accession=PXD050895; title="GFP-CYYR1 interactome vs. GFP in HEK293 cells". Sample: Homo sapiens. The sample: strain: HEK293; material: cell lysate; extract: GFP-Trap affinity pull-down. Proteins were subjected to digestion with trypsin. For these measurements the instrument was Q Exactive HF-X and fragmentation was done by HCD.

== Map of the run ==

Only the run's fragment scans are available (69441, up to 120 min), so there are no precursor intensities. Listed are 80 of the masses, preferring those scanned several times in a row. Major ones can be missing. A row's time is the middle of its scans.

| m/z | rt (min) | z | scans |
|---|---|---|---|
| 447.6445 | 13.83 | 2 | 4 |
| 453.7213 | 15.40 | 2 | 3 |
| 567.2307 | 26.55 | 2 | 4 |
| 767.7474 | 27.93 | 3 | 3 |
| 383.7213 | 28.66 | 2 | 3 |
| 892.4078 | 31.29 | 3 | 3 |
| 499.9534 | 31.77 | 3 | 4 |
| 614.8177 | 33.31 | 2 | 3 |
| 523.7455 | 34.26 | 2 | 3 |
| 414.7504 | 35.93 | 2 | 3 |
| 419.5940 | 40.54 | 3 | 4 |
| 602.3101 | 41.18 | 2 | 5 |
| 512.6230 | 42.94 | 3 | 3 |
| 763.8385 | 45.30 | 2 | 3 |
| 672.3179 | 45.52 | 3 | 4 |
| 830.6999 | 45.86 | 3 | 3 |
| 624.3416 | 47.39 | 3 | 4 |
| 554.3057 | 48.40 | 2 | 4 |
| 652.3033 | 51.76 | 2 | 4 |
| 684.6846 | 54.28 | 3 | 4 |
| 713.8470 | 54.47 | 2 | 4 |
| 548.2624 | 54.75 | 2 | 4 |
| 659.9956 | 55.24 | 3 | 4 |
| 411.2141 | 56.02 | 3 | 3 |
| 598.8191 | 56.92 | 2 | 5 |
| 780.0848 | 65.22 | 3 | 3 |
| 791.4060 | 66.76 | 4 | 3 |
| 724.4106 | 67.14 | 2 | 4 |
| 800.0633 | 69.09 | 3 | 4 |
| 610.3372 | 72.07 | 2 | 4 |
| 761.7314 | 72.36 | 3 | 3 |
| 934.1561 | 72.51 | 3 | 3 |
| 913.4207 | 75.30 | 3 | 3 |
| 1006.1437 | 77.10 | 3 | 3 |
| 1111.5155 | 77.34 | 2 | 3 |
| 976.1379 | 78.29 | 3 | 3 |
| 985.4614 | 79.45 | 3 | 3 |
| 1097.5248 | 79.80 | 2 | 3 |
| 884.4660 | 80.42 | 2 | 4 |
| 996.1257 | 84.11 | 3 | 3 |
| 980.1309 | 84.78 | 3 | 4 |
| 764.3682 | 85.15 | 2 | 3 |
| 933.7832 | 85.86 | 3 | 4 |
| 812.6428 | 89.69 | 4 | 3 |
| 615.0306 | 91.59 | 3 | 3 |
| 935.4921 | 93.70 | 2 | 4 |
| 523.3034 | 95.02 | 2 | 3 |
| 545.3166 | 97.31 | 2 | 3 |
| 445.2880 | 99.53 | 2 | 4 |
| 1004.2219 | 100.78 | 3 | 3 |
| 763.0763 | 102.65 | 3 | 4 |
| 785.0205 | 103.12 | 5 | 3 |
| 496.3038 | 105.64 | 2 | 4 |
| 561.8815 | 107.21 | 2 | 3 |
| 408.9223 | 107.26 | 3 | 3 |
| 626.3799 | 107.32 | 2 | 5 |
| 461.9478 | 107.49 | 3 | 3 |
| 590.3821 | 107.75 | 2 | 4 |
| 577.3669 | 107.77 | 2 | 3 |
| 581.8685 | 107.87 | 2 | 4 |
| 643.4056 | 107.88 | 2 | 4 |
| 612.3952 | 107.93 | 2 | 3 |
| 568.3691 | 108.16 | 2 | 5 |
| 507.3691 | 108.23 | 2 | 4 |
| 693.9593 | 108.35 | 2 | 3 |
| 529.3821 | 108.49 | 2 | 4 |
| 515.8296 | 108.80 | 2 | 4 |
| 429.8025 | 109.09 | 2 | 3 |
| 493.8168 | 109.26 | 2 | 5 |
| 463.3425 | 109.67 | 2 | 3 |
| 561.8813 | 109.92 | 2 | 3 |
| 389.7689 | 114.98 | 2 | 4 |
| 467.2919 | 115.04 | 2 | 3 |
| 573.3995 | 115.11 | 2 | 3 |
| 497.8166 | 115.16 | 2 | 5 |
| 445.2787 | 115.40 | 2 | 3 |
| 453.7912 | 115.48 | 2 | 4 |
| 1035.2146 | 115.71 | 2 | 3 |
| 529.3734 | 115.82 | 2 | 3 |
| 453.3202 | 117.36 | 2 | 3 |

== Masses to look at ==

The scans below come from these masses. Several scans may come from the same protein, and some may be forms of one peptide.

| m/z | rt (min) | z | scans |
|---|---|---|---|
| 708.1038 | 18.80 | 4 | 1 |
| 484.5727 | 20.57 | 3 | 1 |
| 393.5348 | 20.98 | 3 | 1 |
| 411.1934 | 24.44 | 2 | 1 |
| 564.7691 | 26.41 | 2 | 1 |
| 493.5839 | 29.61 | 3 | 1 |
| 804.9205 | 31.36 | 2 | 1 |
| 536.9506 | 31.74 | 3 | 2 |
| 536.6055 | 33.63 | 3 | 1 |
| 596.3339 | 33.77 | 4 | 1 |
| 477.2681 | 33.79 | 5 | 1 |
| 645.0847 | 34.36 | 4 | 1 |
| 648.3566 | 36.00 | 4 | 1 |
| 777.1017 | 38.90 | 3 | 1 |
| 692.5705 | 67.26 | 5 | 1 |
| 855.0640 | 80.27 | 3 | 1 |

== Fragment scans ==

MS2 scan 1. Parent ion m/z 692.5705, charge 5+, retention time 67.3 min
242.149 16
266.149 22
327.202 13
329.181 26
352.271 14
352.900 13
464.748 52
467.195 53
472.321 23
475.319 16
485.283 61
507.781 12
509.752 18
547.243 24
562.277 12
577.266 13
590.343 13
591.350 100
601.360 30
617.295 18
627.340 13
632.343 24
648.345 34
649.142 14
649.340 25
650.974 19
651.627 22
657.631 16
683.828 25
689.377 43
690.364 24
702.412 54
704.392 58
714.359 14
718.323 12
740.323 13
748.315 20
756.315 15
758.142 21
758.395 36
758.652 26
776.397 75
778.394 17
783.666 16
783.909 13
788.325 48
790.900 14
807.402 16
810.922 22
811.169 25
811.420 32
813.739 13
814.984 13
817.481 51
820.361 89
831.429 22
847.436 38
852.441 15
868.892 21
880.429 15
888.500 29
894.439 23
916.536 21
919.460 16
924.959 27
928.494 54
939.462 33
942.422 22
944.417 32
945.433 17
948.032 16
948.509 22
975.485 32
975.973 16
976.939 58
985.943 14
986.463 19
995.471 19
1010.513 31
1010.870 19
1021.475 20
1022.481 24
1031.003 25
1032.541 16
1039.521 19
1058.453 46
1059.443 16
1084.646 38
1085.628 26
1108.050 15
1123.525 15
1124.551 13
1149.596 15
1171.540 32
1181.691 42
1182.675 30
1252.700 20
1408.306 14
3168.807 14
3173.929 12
Peak labels: [(591.350, "y11^2"), (485.283, "y9-H2O^2"), (704.392, "y6"), (817.481, "y7"), (1181.691, "y11"), (1084.646, "y10"), (924.959, "b17-NH3^2"), (329.181, "b3"), (632.343, "y17^3"), (916.536, "y8"), (475.319, "y4"), (948.032, "y17^2"), (590.343, "y5")]
Interpretation: SIQTPQSHGTLTAELWDNKVAPPAVLNDISKK
Assignment confidence: 90%

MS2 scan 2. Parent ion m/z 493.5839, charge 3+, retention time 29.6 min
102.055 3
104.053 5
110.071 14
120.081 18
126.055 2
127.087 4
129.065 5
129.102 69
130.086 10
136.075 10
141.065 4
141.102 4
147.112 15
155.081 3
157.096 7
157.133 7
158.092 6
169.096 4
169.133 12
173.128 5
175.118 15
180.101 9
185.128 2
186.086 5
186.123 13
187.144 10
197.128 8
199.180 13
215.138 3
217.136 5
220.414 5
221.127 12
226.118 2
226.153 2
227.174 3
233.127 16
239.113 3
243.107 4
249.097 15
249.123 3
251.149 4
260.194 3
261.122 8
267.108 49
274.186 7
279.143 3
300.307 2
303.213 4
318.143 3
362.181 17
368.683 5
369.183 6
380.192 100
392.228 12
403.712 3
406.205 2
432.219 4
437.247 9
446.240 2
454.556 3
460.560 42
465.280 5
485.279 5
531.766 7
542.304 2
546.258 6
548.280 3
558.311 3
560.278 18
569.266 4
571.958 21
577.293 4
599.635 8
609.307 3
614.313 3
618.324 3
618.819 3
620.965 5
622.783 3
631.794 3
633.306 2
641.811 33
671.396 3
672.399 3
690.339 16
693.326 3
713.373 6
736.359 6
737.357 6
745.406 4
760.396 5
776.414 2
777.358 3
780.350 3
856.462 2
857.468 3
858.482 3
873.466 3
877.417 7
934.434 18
Peak labels: [(460.560, "y12^3"), (641.811, "y11^2"), (560.278, "y10^2"), (120.081, "immonium F"), (934.434, "y8"), (690.339, "y12^2"), (175.118, "y1"), (169.133, "a2"), (136.075, "immonium Y"), (197.128, "b2"), (877.417, "y7"), (531.766, "y9^2"), (546.258, "y4"), (158.092, "y1-NH3"), (432.219, "y3"), (780.350, "y6"), (102.055, "immonium E"), (693.326, "y5"), (318.143, "internal PYG"), (406.205, "internal YGKG"), (446.240, "internal PYGK"), (633.306, "y11-NH3^2")]
Interpretation: VPYGKGPSFNQER
Assignment confidence: 99%

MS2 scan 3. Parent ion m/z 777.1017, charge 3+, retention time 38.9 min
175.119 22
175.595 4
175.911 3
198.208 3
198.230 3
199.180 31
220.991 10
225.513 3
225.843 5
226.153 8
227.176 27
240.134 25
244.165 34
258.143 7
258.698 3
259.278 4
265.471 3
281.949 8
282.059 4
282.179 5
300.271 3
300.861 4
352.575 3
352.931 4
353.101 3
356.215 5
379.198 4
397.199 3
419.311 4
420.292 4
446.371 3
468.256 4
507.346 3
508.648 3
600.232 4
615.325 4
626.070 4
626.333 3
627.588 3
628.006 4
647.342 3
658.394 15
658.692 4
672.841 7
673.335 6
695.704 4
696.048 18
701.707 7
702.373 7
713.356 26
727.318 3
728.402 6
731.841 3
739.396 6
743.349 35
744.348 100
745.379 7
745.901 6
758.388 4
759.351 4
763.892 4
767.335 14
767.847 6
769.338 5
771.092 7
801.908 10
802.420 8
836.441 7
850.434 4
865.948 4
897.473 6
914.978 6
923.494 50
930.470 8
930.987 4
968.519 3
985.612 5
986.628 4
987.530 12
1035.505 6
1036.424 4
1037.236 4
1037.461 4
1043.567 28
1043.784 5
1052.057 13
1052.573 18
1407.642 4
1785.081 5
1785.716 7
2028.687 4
Peak labels: [(923.494, "y16^2"), (244.165, "y2"), (199.180, "a2"), (1043.567, "b18^2"), (227.176, "b2"), (658.394, "y6"), (1052.057, "y18^2"), (987.530, "y17^2"), (226.153, "y2-H2O"), (672.841, "b11^2"), (836.441, "b14^2"), (701.707, "y18^3"), (771.092, "p-H2O^3"), (914.978, "y16-NH3^2"), (356.215, "b3"), (985.612, "y9"), (282.179, "b5-H2O^2"), (658.692, "y17^3"), (615.325, "b10^2"), (865.948, "y15-H2O^2"), (763.892, "b13-NH3^2")]
Interpretation: LLEKPYVRDDDKAKPGFLPK
Assignment confidence: 90%

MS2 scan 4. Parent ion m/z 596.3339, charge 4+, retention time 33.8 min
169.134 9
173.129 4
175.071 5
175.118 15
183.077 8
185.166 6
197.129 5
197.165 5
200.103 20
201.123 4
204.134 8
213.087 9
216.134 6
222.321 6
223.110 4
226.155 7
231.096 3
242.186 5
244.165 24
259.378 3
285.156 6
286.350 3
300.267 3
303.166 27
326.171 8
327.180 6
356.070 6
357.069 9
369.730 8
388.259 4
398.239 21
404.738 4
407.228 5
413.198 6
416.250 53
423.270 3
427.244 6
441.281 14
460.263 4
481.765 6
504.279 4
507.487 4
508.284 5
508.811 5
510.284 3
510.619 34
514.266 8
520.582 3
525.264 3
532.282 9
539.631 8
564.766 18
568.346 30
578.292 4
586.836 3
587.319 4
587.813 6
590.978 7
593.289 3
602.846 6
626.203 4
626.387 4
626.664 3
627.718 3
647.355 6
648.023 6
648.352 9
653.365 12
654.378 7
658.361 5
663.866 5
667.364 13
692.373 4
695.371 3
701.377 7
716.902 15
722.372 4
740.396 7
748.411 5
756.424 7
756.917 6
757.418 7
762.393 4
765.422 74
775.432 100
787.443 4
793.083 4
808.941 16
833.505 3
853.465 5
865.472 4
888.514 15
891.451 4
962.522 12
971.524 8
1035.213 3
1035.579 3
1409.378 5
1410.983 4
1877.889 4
Peak labels: [(765.422, "y14^2"), (510.619, "y14^3"), (568.346, "y6"), (200.103, "b2"), (808.941, "y15^2"), (716.902, "y13^2"), (441.281, "b4"), (667.364, "y12^2"), (962.522, "y18-H2O^2"), (653.365, "b6"), (648.352, "y18^3 13C"), (971.524, "y18^2"), (183.077, "b2-NH3"), (539.631, "y15^3"), (204.134, "y2"), (326.171, "internal LPD"), (757.418, "y14-NH3^2 13C"), (756.424, "y14-H2O^2"), (756.917, "y14-NH3^2"), (602.846, "y11^2"), (427.244, "b8^2"), (327.180, "b6^2"), (648.023, "y18^3"), (853.465, "b8"), (658.361, "y12-H2O^2"), (865.472, "y16^2"), (833.505, "y8"), (423.270, "b4-H2O")]
Interpretation: AQKLPDLSPVENKEHKPGPIGK
Assignment confidence: 99%

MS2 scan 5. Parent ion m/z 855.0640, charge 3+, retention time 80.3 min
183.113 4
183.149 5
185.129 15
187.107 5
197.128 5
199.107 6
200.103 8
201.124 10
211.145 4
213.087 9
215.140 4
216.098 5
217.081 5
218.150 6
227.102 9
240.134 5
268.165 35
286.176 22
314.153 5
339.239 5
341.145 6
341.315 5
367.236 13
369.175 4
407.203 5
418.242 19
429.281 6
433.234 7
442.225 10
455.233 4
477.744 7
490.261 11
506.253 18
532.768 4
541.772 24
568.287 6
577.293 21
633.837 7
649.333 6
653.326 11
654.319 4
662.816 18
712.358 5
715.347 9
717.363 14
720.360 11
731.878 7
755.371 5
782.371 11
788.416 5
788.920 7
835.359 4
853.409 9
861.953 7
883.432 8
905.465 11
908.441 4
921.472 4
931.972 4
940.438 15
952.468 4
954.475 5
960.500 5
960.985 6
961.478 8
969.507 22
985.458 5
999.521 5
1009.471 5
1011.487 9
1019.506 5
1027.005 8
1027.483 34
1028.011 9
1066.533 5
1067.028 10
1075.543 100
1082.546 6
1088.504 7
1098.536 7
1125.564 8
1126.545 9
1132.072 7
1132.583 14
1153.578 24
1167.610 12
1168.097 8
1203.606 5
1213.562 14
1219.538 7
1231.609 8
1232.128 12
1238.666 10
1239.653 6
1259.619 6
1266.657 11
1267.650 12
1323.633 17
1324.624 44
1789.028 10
Peak labels: [(1027.483, "y10"), (940.438, "y9"), (1213.562, "y12"), (653.326, "y6"), (490.261, "y5"), (782.371, "y7"), (201.124, "y2-NH3"), (1126.545, "y11"), (853.409, "y8"), (433.234, "y4"), (1088.504, "b11-H2O"), (1219.538, "b12-H2O"), (218.150, "y2"), (240.134, "b3-H2O"), (1009.471, "y10-H2O"), (835.359, "b8"), (369.175, "b4-H2O")]
Interpretation: AVSEMSTEIGTMISVSSAEYGTNAK
Assignment confidence: 90%

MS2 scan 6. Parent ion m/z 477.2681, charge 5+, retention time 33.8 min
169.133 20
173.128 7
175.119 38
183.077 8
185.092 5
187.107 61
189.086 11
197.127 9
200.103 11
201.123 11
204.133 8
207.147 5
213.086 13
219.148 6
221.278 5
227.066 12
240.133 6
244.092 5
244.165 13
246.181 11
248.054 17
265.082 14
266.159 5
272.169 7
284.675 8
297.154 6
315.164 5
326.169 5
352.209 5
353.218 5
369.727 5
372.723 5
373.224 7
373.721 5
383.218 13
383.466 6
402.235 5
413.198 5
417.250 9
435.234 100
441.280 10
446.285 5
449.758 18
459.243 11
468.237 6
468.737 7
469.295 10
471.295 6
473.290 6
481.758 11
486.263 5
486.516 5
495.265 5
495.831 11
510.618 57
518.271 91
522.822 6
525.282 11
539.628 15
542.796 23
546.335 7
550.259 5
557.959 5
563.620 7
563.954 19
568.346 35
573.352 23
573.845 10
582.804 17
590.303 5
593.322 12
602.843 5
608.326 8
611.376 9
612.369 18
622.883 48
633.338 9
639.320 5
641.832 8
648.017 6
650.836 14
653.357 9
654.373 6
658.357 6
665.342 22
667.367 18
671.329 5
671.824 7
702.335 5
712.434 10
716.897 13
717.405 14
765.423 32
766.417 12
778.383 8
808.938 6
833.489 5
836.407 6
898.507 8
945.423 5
The same neutral mass as scan 4, in a different charge state and at about the same time. Recurring here: scan 4's y11^2, y12^2, y13^2, y14^2, y14^3, y15^2, y15^3 and y18^3.
Peak labels: [(187.107, "y2-NH3"), (510.618, "y14^3"), (568.346, "y6"), (765.423, "y14^2"), (667.367, "y12^2"), (539.628, "y15^3"), (717.405, "y13^2 13C"), (716.897, "y13^2"), (766.417, "b14-H2O^2"), (200.103, "b2"), (441.280, "b4"), (417.250, "y8^2"), (653.357, "b6"), (204.133, "y2"), (183.077, "b2-NH3"), (284.675, "y6^2"), (658.357, "y12-H2O^2"), (471.295, "y5"), (648.017, "y18^3"), (808.938, "y15^2"), (326.169, "internal LPD"), (602.843, "y11^2"), (402.235, "y11^3"), (833.489, "y8")]
Interpretation: AQKLPDLSPVENKEHKPGPIGK
Assignment confidence: 99%

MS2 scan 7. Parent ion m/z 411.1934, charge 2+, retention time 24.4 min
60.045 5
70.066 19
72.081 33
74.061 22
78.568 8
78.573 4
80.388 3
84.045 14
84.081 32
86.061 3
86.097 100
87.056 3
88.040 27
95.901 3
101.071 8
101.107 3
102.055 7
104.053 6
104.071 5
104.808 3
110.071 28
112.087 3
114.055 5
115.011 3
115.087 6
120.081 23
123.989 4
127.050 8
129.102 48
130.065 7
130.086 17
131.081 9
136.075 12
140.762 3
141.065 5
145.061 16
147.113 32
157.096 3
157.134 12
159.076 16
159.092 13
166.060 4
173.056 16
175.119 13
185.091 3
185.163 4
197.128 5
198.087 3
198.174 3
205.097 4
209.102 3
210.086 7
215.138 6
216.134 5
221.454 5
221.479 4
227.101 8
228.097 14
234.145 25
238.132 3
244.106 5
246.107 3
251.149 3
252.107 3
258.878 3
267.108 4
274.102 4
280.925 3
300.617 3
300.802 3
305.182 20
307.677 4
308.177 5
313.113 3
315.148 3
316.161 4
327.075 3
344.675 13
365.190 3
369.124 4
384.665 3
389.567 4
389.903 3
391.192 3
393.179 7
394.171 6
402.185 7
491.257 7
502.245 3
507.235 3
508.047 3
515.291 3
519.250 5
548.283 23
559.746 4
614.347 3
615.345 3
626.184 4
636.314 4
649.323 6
Peak labels: [(129.102, "y1-H2O"), (147.113, "y1"), (84.081, "immonium K-NH3"), (88.040, "a1"), (234.145, "y2"), (548.283, "y5"), (74.061, "immonium T"), (305.182, "y3"), (130.086, "y1-NH3"), (145.061, "a2"), (173.056, "b2"), (344.675, "y7-H2O^2"), (159.092, "immonium W"), (491.257, "y4"), (402.185, "p-H2O^2"), (649.323, "y6"), (216.134, "y2-H2O"), (60.045, "immonium S"), (274.102, "b3"), (316.161, "y6-H2O^2"), (246.107, "a3"), (313.113, "b4-H2O"), (101.107, "immonium K")]
Interpretation: DGTGWASK
Assignment confidence: 99%

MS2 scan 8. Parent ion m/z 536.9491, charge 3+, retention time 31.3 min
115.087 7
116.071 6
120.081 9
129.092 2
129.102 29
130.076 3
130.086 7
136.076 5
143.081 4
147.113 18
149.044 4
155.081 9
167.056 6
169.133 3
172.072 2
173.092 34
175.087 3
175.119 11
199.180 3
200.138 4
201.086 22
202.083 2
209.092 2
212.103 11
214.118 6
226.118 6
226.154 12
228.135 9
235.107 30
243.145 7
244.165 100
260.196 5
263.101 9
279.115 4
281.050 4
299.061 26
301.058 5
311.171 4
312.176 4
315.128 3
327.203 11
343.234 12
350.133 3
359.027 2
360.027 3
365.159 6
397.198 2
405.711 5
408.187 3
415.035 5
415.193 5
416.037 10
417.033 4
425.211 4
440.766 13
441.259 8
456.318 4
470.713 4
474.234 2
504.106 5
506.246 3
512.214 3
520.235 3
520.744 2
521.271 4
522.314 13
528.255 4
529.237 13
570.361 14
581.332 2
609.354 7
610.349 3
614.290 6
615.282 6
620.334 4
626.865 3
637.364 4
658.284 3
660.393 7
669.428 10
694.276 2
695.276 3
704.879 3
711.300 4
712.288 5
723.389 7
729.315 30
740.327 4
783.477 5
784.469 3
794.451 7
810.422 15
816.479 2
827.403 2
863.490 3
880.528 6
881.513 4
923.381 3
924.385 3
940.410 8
Peak labels: [(244.165, "y2"), (173.092, "a2"), (729.315, "b7"), (129.102, "y1-H2O"), (201.086, "b2"), (147.113, "y1"), (570.361, "y5"), (440.766, "y8^2"), (226.154, "y2-H2O"), (343.234, "y3"), (327.203, "internal VNI"), (212.103, "internal PN"), (669.428, "y6"), (228.135, "internal NI"), (940.410, "b9"), (243.145, "internal NK"), (130.086, "y1-NH3"), (365.159, "b7^2"), (214.118, "internal NV"), (880.528, "y8"), (614.290, "b6"), (783.477, "y7"), (712.288, "b7-NH3"), (415.193, "internal KGND"), (456.318, "y4"), (200.138, "internal NI-CO"), (311.171, "internal PNV"), (425.211, "b4-H2O"), (470.713, "b9^2"), (637.364, "internal PNVNIV"), (711.300, "b7-H2O"), (704.879, "y13^2"), (924.385, "b9-NH3 13C"), (315.128, "b3"), (923.381, "b9-NH3"), (863.490, "y8-NH3"), (172.072, "internal GN")]
Interpretation: AENKGNDPNVNIVPK
Assignment confidence: 99%

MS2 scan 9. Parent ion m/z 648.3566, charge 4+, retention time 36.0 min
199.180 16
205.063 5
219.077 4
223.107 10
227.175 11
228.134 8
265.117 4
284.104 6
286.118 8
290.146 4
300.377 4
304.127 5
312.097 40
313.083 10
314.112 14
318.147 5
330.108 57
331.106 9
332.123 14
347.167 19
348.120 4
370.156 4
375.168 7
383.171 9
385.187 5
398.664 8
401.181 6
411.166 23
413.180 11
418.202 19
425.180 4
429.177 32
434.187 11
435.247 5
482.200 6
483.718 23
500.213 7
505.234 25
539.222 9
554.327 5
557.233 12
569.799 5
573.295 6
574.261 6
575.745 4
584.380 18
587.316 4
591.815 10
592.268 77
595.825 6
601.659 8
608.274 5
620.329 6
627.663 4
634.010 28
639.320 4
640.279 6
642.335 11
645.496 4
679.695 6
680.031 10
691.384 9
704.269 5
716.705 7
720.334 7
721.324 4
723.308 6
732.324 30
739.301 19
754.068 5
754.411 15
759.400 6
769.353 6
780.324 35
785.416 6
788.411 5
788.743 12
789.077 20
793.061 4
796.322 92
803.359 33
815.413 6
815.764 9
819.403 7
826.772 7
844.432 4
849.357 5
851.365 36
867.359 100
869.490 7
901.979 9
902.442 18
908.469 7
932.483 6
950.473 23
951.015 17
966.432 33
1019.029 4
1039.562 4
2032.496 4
Peak labels: [(634.010, "y18^3"), (789.077, "y22^3 13C"), (199.180, "a2"), (788.743, "y22^3"), (227.175, "b2"), (680.031, "y19^3 13C"), (901.979, "y17^2"), (691.384, "b6"), (601.659, "y17^3"), (679.695, "y19^3"), (754.068, "b21^3"), (554.327, "b5"), (1039.562, "y10"), (1019.029, "y19^2")]
Interpretation: LLAQQHPPPDRQAVPGRPGPFPSK
Assignment confidence: 90%

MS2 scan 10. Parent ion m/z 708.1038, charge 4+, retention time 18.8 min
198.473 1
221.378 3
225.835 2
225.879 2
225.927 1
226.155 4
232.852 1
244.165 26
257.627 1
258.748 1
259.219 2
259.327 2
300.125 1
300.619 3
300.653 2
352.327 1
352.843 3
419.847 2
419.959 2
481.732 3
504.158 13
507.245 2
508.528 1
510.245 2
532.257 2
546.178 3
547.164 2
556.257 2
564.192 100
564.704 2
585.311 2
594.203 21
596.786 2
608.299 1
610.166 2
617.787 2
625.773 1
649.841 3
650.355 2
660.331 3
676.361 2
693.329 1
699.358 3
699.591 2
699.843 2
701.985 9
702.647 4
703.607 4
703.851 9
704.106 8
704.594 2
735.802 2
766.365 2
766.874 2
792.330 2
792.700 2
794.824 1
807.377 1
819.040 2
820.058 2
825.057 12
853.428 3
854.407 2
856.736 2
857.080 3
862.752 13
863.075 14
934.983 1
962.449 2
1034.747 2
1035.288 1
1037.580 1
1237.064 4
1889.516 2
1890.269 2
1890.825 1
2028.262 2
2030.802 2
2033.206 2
Peak labels: [(244.165, "y2"), (862.752, "b24^3"), (825.057, "b23^3"), (703.851, "p-NH3^4"), (704.106, "p-NH3^4 13C"), (226.155, "y2-H2O"), (1237.064, "b23^2"), (703.607, "p-H2O^4"), (660.331, "b12^2"), (649.841, "y12^2"), (481.732, "b9^2"), (699.843, "b13-H2O^2"), (585.311, "y11^2"), (766.365, "b14^2"), (962.449, "b9"), (532.257, "b10^2"), (807.377, "b8-H2O")]
Interpretation: RSVSHGSNHTQKPDEQRSEPSAGIPK
Assignment confidence: 90%

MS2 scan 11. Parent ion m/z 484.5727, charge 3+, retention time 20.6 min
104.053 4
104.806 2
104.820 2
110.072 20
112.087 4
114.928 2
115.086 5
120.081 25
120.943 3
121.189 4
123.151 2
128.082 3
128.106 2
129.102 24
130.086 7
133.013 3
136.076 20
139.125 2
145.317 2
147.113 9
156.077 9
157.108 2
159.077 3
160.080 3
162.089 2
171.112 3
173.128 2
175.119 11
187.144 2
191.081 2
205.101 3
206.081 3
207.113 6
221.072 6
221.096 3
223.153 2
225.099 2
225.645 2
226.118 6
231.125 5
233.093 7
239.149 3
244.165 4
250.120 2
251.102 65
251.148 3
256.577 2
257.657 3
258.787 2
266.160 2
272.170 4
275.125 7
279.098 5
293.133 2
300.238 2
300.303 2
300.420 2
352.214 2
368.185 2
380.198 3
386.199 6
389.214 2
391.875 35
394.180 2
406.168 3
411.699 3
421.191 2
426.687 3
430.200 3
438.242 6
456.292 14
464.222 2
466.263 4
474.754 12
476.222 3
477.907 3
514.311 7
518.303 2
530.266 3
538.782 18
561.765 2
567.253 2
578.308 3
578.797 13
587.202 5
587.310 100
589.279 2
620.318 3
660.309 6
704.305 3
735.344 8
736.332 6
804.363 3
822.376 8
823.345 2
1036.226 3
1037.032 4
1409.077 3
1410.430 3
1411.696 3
Peak labels: [(587.310, "y9^2"), (251.102, "a2"), (391.875, "y9^3"), (136.076, "immonium Y"), (538.782, "y8^2"), (578.797, "y9-NH3^2"), (474.754, "y7^2"), (175.119, "y1"), (514.311, "y4"), (660.309, "internal PQYRD"), (279.098, "b2"), (112.087, "immonium R-NH3"), (272.170, "y2"), (530.266, "y8-NH3^2"), (257.657, "y4^2"), (578.308, "y9-H2O^2"), (157.108, "y1-H2O")]
Interpretation: DYPQYRDNKPR
Assignment confidence: 99%

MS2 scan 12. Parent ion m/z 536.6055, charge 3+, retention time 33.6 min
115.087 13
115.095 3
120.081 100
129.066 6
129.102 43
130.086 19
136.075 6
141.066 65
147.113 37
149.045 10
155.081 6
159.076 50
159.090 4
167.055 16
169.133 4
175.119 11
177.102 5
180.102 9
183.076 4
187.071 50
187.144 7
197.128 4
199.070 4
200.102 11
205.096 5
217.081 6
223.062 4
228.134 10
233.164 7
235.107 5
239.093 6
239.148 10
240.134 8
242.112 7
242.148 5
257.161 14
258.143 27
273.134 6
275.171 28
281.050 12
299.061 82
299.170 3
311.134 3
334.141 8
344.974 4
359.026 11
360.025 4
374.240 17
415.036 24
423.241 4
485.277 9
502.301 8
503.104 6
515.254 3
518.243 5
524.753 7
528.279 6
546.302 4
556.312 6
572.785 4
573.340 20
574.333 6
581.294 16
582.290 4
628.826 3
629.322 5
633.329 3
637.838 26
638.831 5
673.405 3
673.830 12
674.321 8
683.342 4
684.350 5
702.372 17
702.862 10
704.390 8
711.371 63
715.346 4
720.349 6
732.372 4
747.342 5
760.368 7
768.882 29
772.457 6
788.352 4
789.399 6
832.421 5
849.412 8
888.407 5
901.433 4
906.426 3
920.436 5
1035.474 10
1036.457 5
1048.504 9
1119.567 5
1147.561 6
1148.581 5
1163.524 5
Peak labels: [(120.081, "immonium F"), (711.371, "y12^2"), (159.076, "a2"), (187.071, "b2"), (129.102, "y1-H2O"), (147.113, "y1"), (768.882, "y13^2"), (275.171, "y2"), (258.143, "y2-NH3"), (637.838, "y11^2"), (573.340, "y5"), (130.086, "y1-NH3"), (374.240, "y3"), (702.372, "y6"), (581.294, "y10^2"), (257.161, "y2-H2O"), (200.102, "internal AQ"), (228.134, "internal QV"), (1035.474, "b9"), (702.862, "y12-NH3^2"), (485.277, "y4-NH3"), (334.141, "b3"), (502.301, "y4"), (760.368, "y13-NH3^2"), (789.399, "y7"), (556.312, "y5-NH3"), (217.081, "internal ES"), (518.243, "b9^2"), (888.407, "b8-H2O"), (629.322, "y11-NH3^2"), (715.346, "b6-NH3"), (199.070, "internal ES-H2O"), (546.302, "internal FIRE"), (732.372, "b6"), (572.785, "y10-NH3^2"), (628.826, "y11-H2O^2"), (906.426, "b8"), (299.170, "internal AQV")]
Interpretation: ADFIRESSEAQVQK
Assignment confidence: 99%

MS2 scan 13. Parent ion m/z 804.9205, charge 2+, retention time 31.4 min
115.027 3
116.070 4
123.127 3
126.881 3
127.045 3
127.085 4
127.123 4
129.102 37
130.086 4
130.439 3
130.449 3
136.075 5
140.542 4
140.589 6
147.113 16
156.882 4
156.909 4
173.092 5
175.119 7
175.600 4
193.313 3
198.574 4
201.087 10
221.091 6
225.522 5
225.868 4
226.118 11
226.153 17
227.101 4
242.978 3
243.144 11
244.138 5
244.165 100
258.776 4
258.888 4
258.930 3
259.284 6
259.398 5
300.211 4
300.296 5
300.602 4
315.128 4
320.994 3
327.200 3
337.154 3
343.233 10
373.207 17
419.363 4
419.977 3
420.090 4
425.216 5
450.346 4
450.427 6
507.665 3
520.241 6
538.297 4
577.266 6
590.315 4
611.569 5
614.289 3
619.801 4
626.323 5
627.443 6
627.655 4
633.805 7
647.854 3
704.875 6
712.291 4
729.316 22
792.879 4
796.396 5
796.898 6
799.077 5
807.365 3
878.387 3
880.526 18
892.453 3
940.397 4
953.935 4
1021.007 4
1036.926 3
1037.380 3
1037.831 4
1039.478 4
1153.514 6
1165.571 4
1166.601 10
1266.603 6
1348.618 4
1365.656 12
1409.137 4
The same neutral mass as scan 8, in a different charge state and at about the same time. Recurring here: scan 8's b6, b7, b9, y1, y2, y3, y8 and y13^2.
Peak labels: [(244.165, "y2"), (129.102, "y1-H2O"), (729.316, "b7"), (880.526, "y8"), (226.153, "y2-H2O"), (147.113, "y1"), (1365.656, "b13"), (243.144, "internal NK"), (1166.601, "y11"), (201.087, "b2"), (343.233, "y3"), (633.805, "b12^2"), (796.898, "p-NH3^2 13C"), (577.266, "b11^2"), (704.875, "y13^2"), (520.241, "b10^2"), (1266.603, "b12"), (1153.514, "b11"), (425.216, "b4-H2O"), (796.396, "p-NH3^2"), (173.092, "a2"), (130.086, "y1-NH3"), (712.291, "b7-NH3"), (1039.478, "b10"), (940.397, "b9"), (315.128, "b3"), (538.297, "internal PNVNI"), (614.289, "b6"), (647.854, "y12^2"), (327.200, "internal VNI")]
Interpretation: AENKGNDPNVNIVPK
Assignment confidence: 99%

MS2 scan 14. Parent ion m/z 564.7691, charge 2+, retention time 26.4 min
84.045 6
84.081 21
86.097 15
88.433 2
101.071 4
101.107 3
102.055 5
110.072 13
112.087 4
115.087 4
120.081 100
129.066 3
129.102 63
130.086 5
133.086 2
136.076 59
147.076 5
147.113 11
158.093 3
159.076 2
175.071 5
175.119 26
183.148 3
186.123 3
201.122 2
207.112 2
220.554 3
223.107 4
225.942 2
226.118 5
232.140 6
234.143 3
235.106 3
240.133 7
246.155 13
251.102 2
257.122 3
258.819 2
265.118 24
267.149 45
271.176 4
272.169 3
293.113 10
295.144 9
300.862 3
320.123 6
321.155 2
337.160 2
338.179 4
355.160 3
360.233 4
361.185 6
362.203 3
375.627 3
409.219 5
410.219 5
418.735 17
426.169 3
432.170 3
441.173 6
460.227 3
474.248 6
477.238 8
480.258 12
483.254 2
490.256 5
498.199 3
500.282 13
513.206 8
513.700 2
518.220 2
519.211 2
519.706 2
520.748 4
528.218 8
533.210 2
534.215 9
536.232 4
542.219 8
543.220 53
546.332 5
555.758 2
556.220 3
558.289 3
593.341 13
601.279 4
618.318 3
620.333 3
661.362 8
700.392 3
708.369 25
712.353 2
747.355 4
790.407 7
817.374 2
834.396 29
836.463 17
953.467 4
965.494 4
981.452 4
Peak labels: [(120.081, "immonium F"), (129.102, "y1-H2O"), (267.149, "a2"), (834.396, "y7"), (84.081, "immonium K-NH3"), (147.113, "y1"), (295.144, "b2"), (84.045, "immonium E-H2O"), (490.256, "y4"), (130.086, "y1-NH3"), (102.055, "immonium E"), (101.071, "immonium Q"), (747.355, "y6"), (981.452, "y8"), (234.143, "y2"), (362.203, "y3"), (618.318, "y5"), (101.107, "immonium K"), (555.758, "p-H2O^2"), (817.374, "y7-NH3")]
Interpretation: FFSEQQQSK
Assignment confidence: 99%
Likely also present: YEKDIAAYR, 2+, precursor 564.79. Ions: y1 175.119, b2 293.113, y2 338.179, y3 409.219, y4 480.258, b4 536.232, y5 593.341, y6 708.369, y7 836.463

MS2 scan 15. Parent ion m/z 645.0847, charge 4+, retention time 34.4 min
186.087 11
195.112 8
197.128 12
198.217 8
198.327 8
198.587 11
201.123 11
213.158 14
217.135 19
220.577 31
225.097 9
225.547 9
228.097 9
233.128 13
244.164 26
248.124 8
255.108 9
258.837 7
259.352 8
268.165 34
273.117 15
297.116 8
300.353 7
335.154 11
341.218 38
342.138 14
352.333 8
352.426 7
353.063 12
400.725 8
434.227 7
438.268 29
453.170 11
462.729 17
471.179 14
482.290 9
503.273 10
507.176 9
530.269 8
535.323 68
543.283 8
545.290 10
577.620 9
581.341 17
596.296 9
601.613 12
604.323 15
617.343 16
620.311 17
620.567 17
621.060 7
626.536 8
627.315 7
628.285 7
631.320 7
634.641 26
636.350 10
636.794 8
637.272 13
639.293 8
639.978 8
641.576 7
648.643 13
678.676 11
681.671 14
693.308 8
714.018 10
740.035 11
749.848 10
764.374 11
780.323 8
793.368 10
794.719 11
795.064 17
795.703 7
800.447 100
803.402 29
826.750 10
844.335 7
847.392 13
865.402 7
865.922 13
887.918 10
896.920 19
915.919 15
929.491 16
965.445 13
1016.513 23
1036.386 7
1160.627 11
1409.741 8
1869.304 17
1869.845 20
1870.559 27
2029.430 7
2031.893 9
Peak labels: [(535.323, "y5"), (341.218, "y3"), (268.165, "y5^2"), (438.268, "y4"), (244.164, "y2"), (896.920, "b17^2"), (620.311, "y23^4"), (620.567, "y23^4 13C"), (681.671, "b19^3"), (965.445, "b18^2"), (197.128, "b2"), (740.035, "y21^3"), (714.018, "b20^3"), (887.918, "b17-H2O^2"), (826.750, "y23^3")]
Interpretation: VPYGKGPSFNQERGTSSHLPPPPK
Assignment confidence: 90%

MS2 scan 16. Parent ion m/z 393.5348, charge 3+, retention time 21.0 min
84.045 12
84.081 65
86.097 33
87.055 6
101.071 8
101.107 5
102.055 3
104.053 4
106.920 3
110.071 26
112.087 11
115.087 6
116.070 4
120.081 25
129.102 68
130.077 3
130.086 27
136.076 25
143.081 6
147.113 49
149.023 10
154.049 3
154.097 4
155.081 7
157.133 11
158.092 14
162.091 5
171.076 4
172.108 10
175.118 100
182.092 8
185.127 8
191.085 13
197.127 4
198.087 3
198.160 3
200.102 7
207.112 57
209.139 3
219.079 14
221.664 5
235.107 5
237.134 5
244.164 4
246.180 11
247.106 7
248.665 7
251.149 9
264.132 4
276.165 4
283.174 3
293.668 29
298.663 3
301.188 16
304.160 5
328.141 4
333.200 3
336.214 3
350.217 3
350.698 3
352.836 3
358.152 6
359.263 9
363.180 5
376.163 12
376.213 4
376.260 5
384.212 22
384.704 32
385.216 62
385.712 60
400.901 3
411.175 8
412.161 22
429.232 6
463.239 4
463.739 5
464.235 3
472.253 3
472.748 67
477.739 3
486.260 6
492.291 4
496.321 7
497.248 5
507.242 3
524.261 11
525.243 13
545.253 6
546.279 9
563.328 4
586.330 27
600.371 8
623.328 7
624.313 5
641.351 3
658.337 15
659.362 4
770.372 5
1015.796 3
Peak labels: [(175.118, "y1"), (472.748, "y8^2"), (385.712, "y6^2"), (207.112, "a2"), (120.081, "immonium F"), (158.092, "y1-NH3"), (84.045, "immonium Q-NH3"), (112.087, "immonium R-NH3"), (546.279, "y9^2"), (101.071, "immonium Q"), (429.232, "y7^2"), (463.739, "y8-H2O^2"), (235.107, "b2"), (464.235, "y8-NH3^2")]
Interpretation: SFSSQRPVDR
Assignment confidence: 90%

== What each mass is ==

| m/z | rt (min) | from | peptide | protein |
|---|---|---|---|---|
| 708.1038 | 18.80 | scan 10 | RSVSHGSNHTQKPDEQRSEPSAGIPK | PRRC2C |
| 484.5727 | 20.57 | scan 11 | DYPQYRDNKPR | PRRC2C |
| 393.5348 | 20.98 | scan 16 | SFSSQRPVDR | PRRC2C |
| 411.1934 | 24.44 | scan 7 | DGTGWASK | PRRC2C (or a close relative) |
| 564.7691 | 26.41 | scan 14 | FFSEQQQSK | PRRC2C |
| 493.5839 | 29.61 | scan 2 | VPYGKGPSFNQER | PRRC2C |
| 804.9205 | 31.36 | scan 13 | AENKGNDPNVNIVPK | PRRC2C |
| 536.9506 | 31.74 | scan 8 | AENKGNDPNVNIVPK | PRRC2C |
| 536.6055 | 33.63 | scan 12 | ADFIRESSEAQVQK | PRRC2C |
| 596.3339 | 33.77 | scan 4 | AQKLPDLSPVENKEHKPGPIGK | PRRC2C |
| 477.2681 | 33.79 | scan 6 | AQKLPDLSPVENKEHKPGPIGK | PRRC2C |
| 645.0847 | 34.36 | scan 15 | VPYGKGPSFNQERGTSSHLPPPPK | PRRC2C |
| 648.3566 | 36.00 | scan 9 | LLAQQHPPPDRQAVPGRPGPFPSK | PRRC2C |
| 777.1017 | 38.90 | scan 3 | LLEKPYVRDDDKAKPGFLPK | PRRC2C |
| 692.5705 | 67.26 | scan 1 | SIQTPQSHGTLTAELWDNKVAPPAVLNDISKK | PRRC2C |
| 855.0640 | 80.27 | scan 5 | AVSEMSTEIGTMISVSSAEYGTNAK | PRRC2C |

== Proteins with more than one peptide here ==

- Scans 1, 2, 3, 4, 5, 6, 7, 8, 9, 10, 11, 12, 13, 14, 15 and 16: 14 peptides of Protein PRRC2C (PRRC2C, Q9Y520). These scans cover residues 65-87, 388-435, 860-873, 923-948, 1217-1227, 1317-1336, 1542-1551, 1977-2008, 2098-2119, 2160-2184 and 2824-2832 of its 2896 residues. 1 of the peptides could also come from a close relative.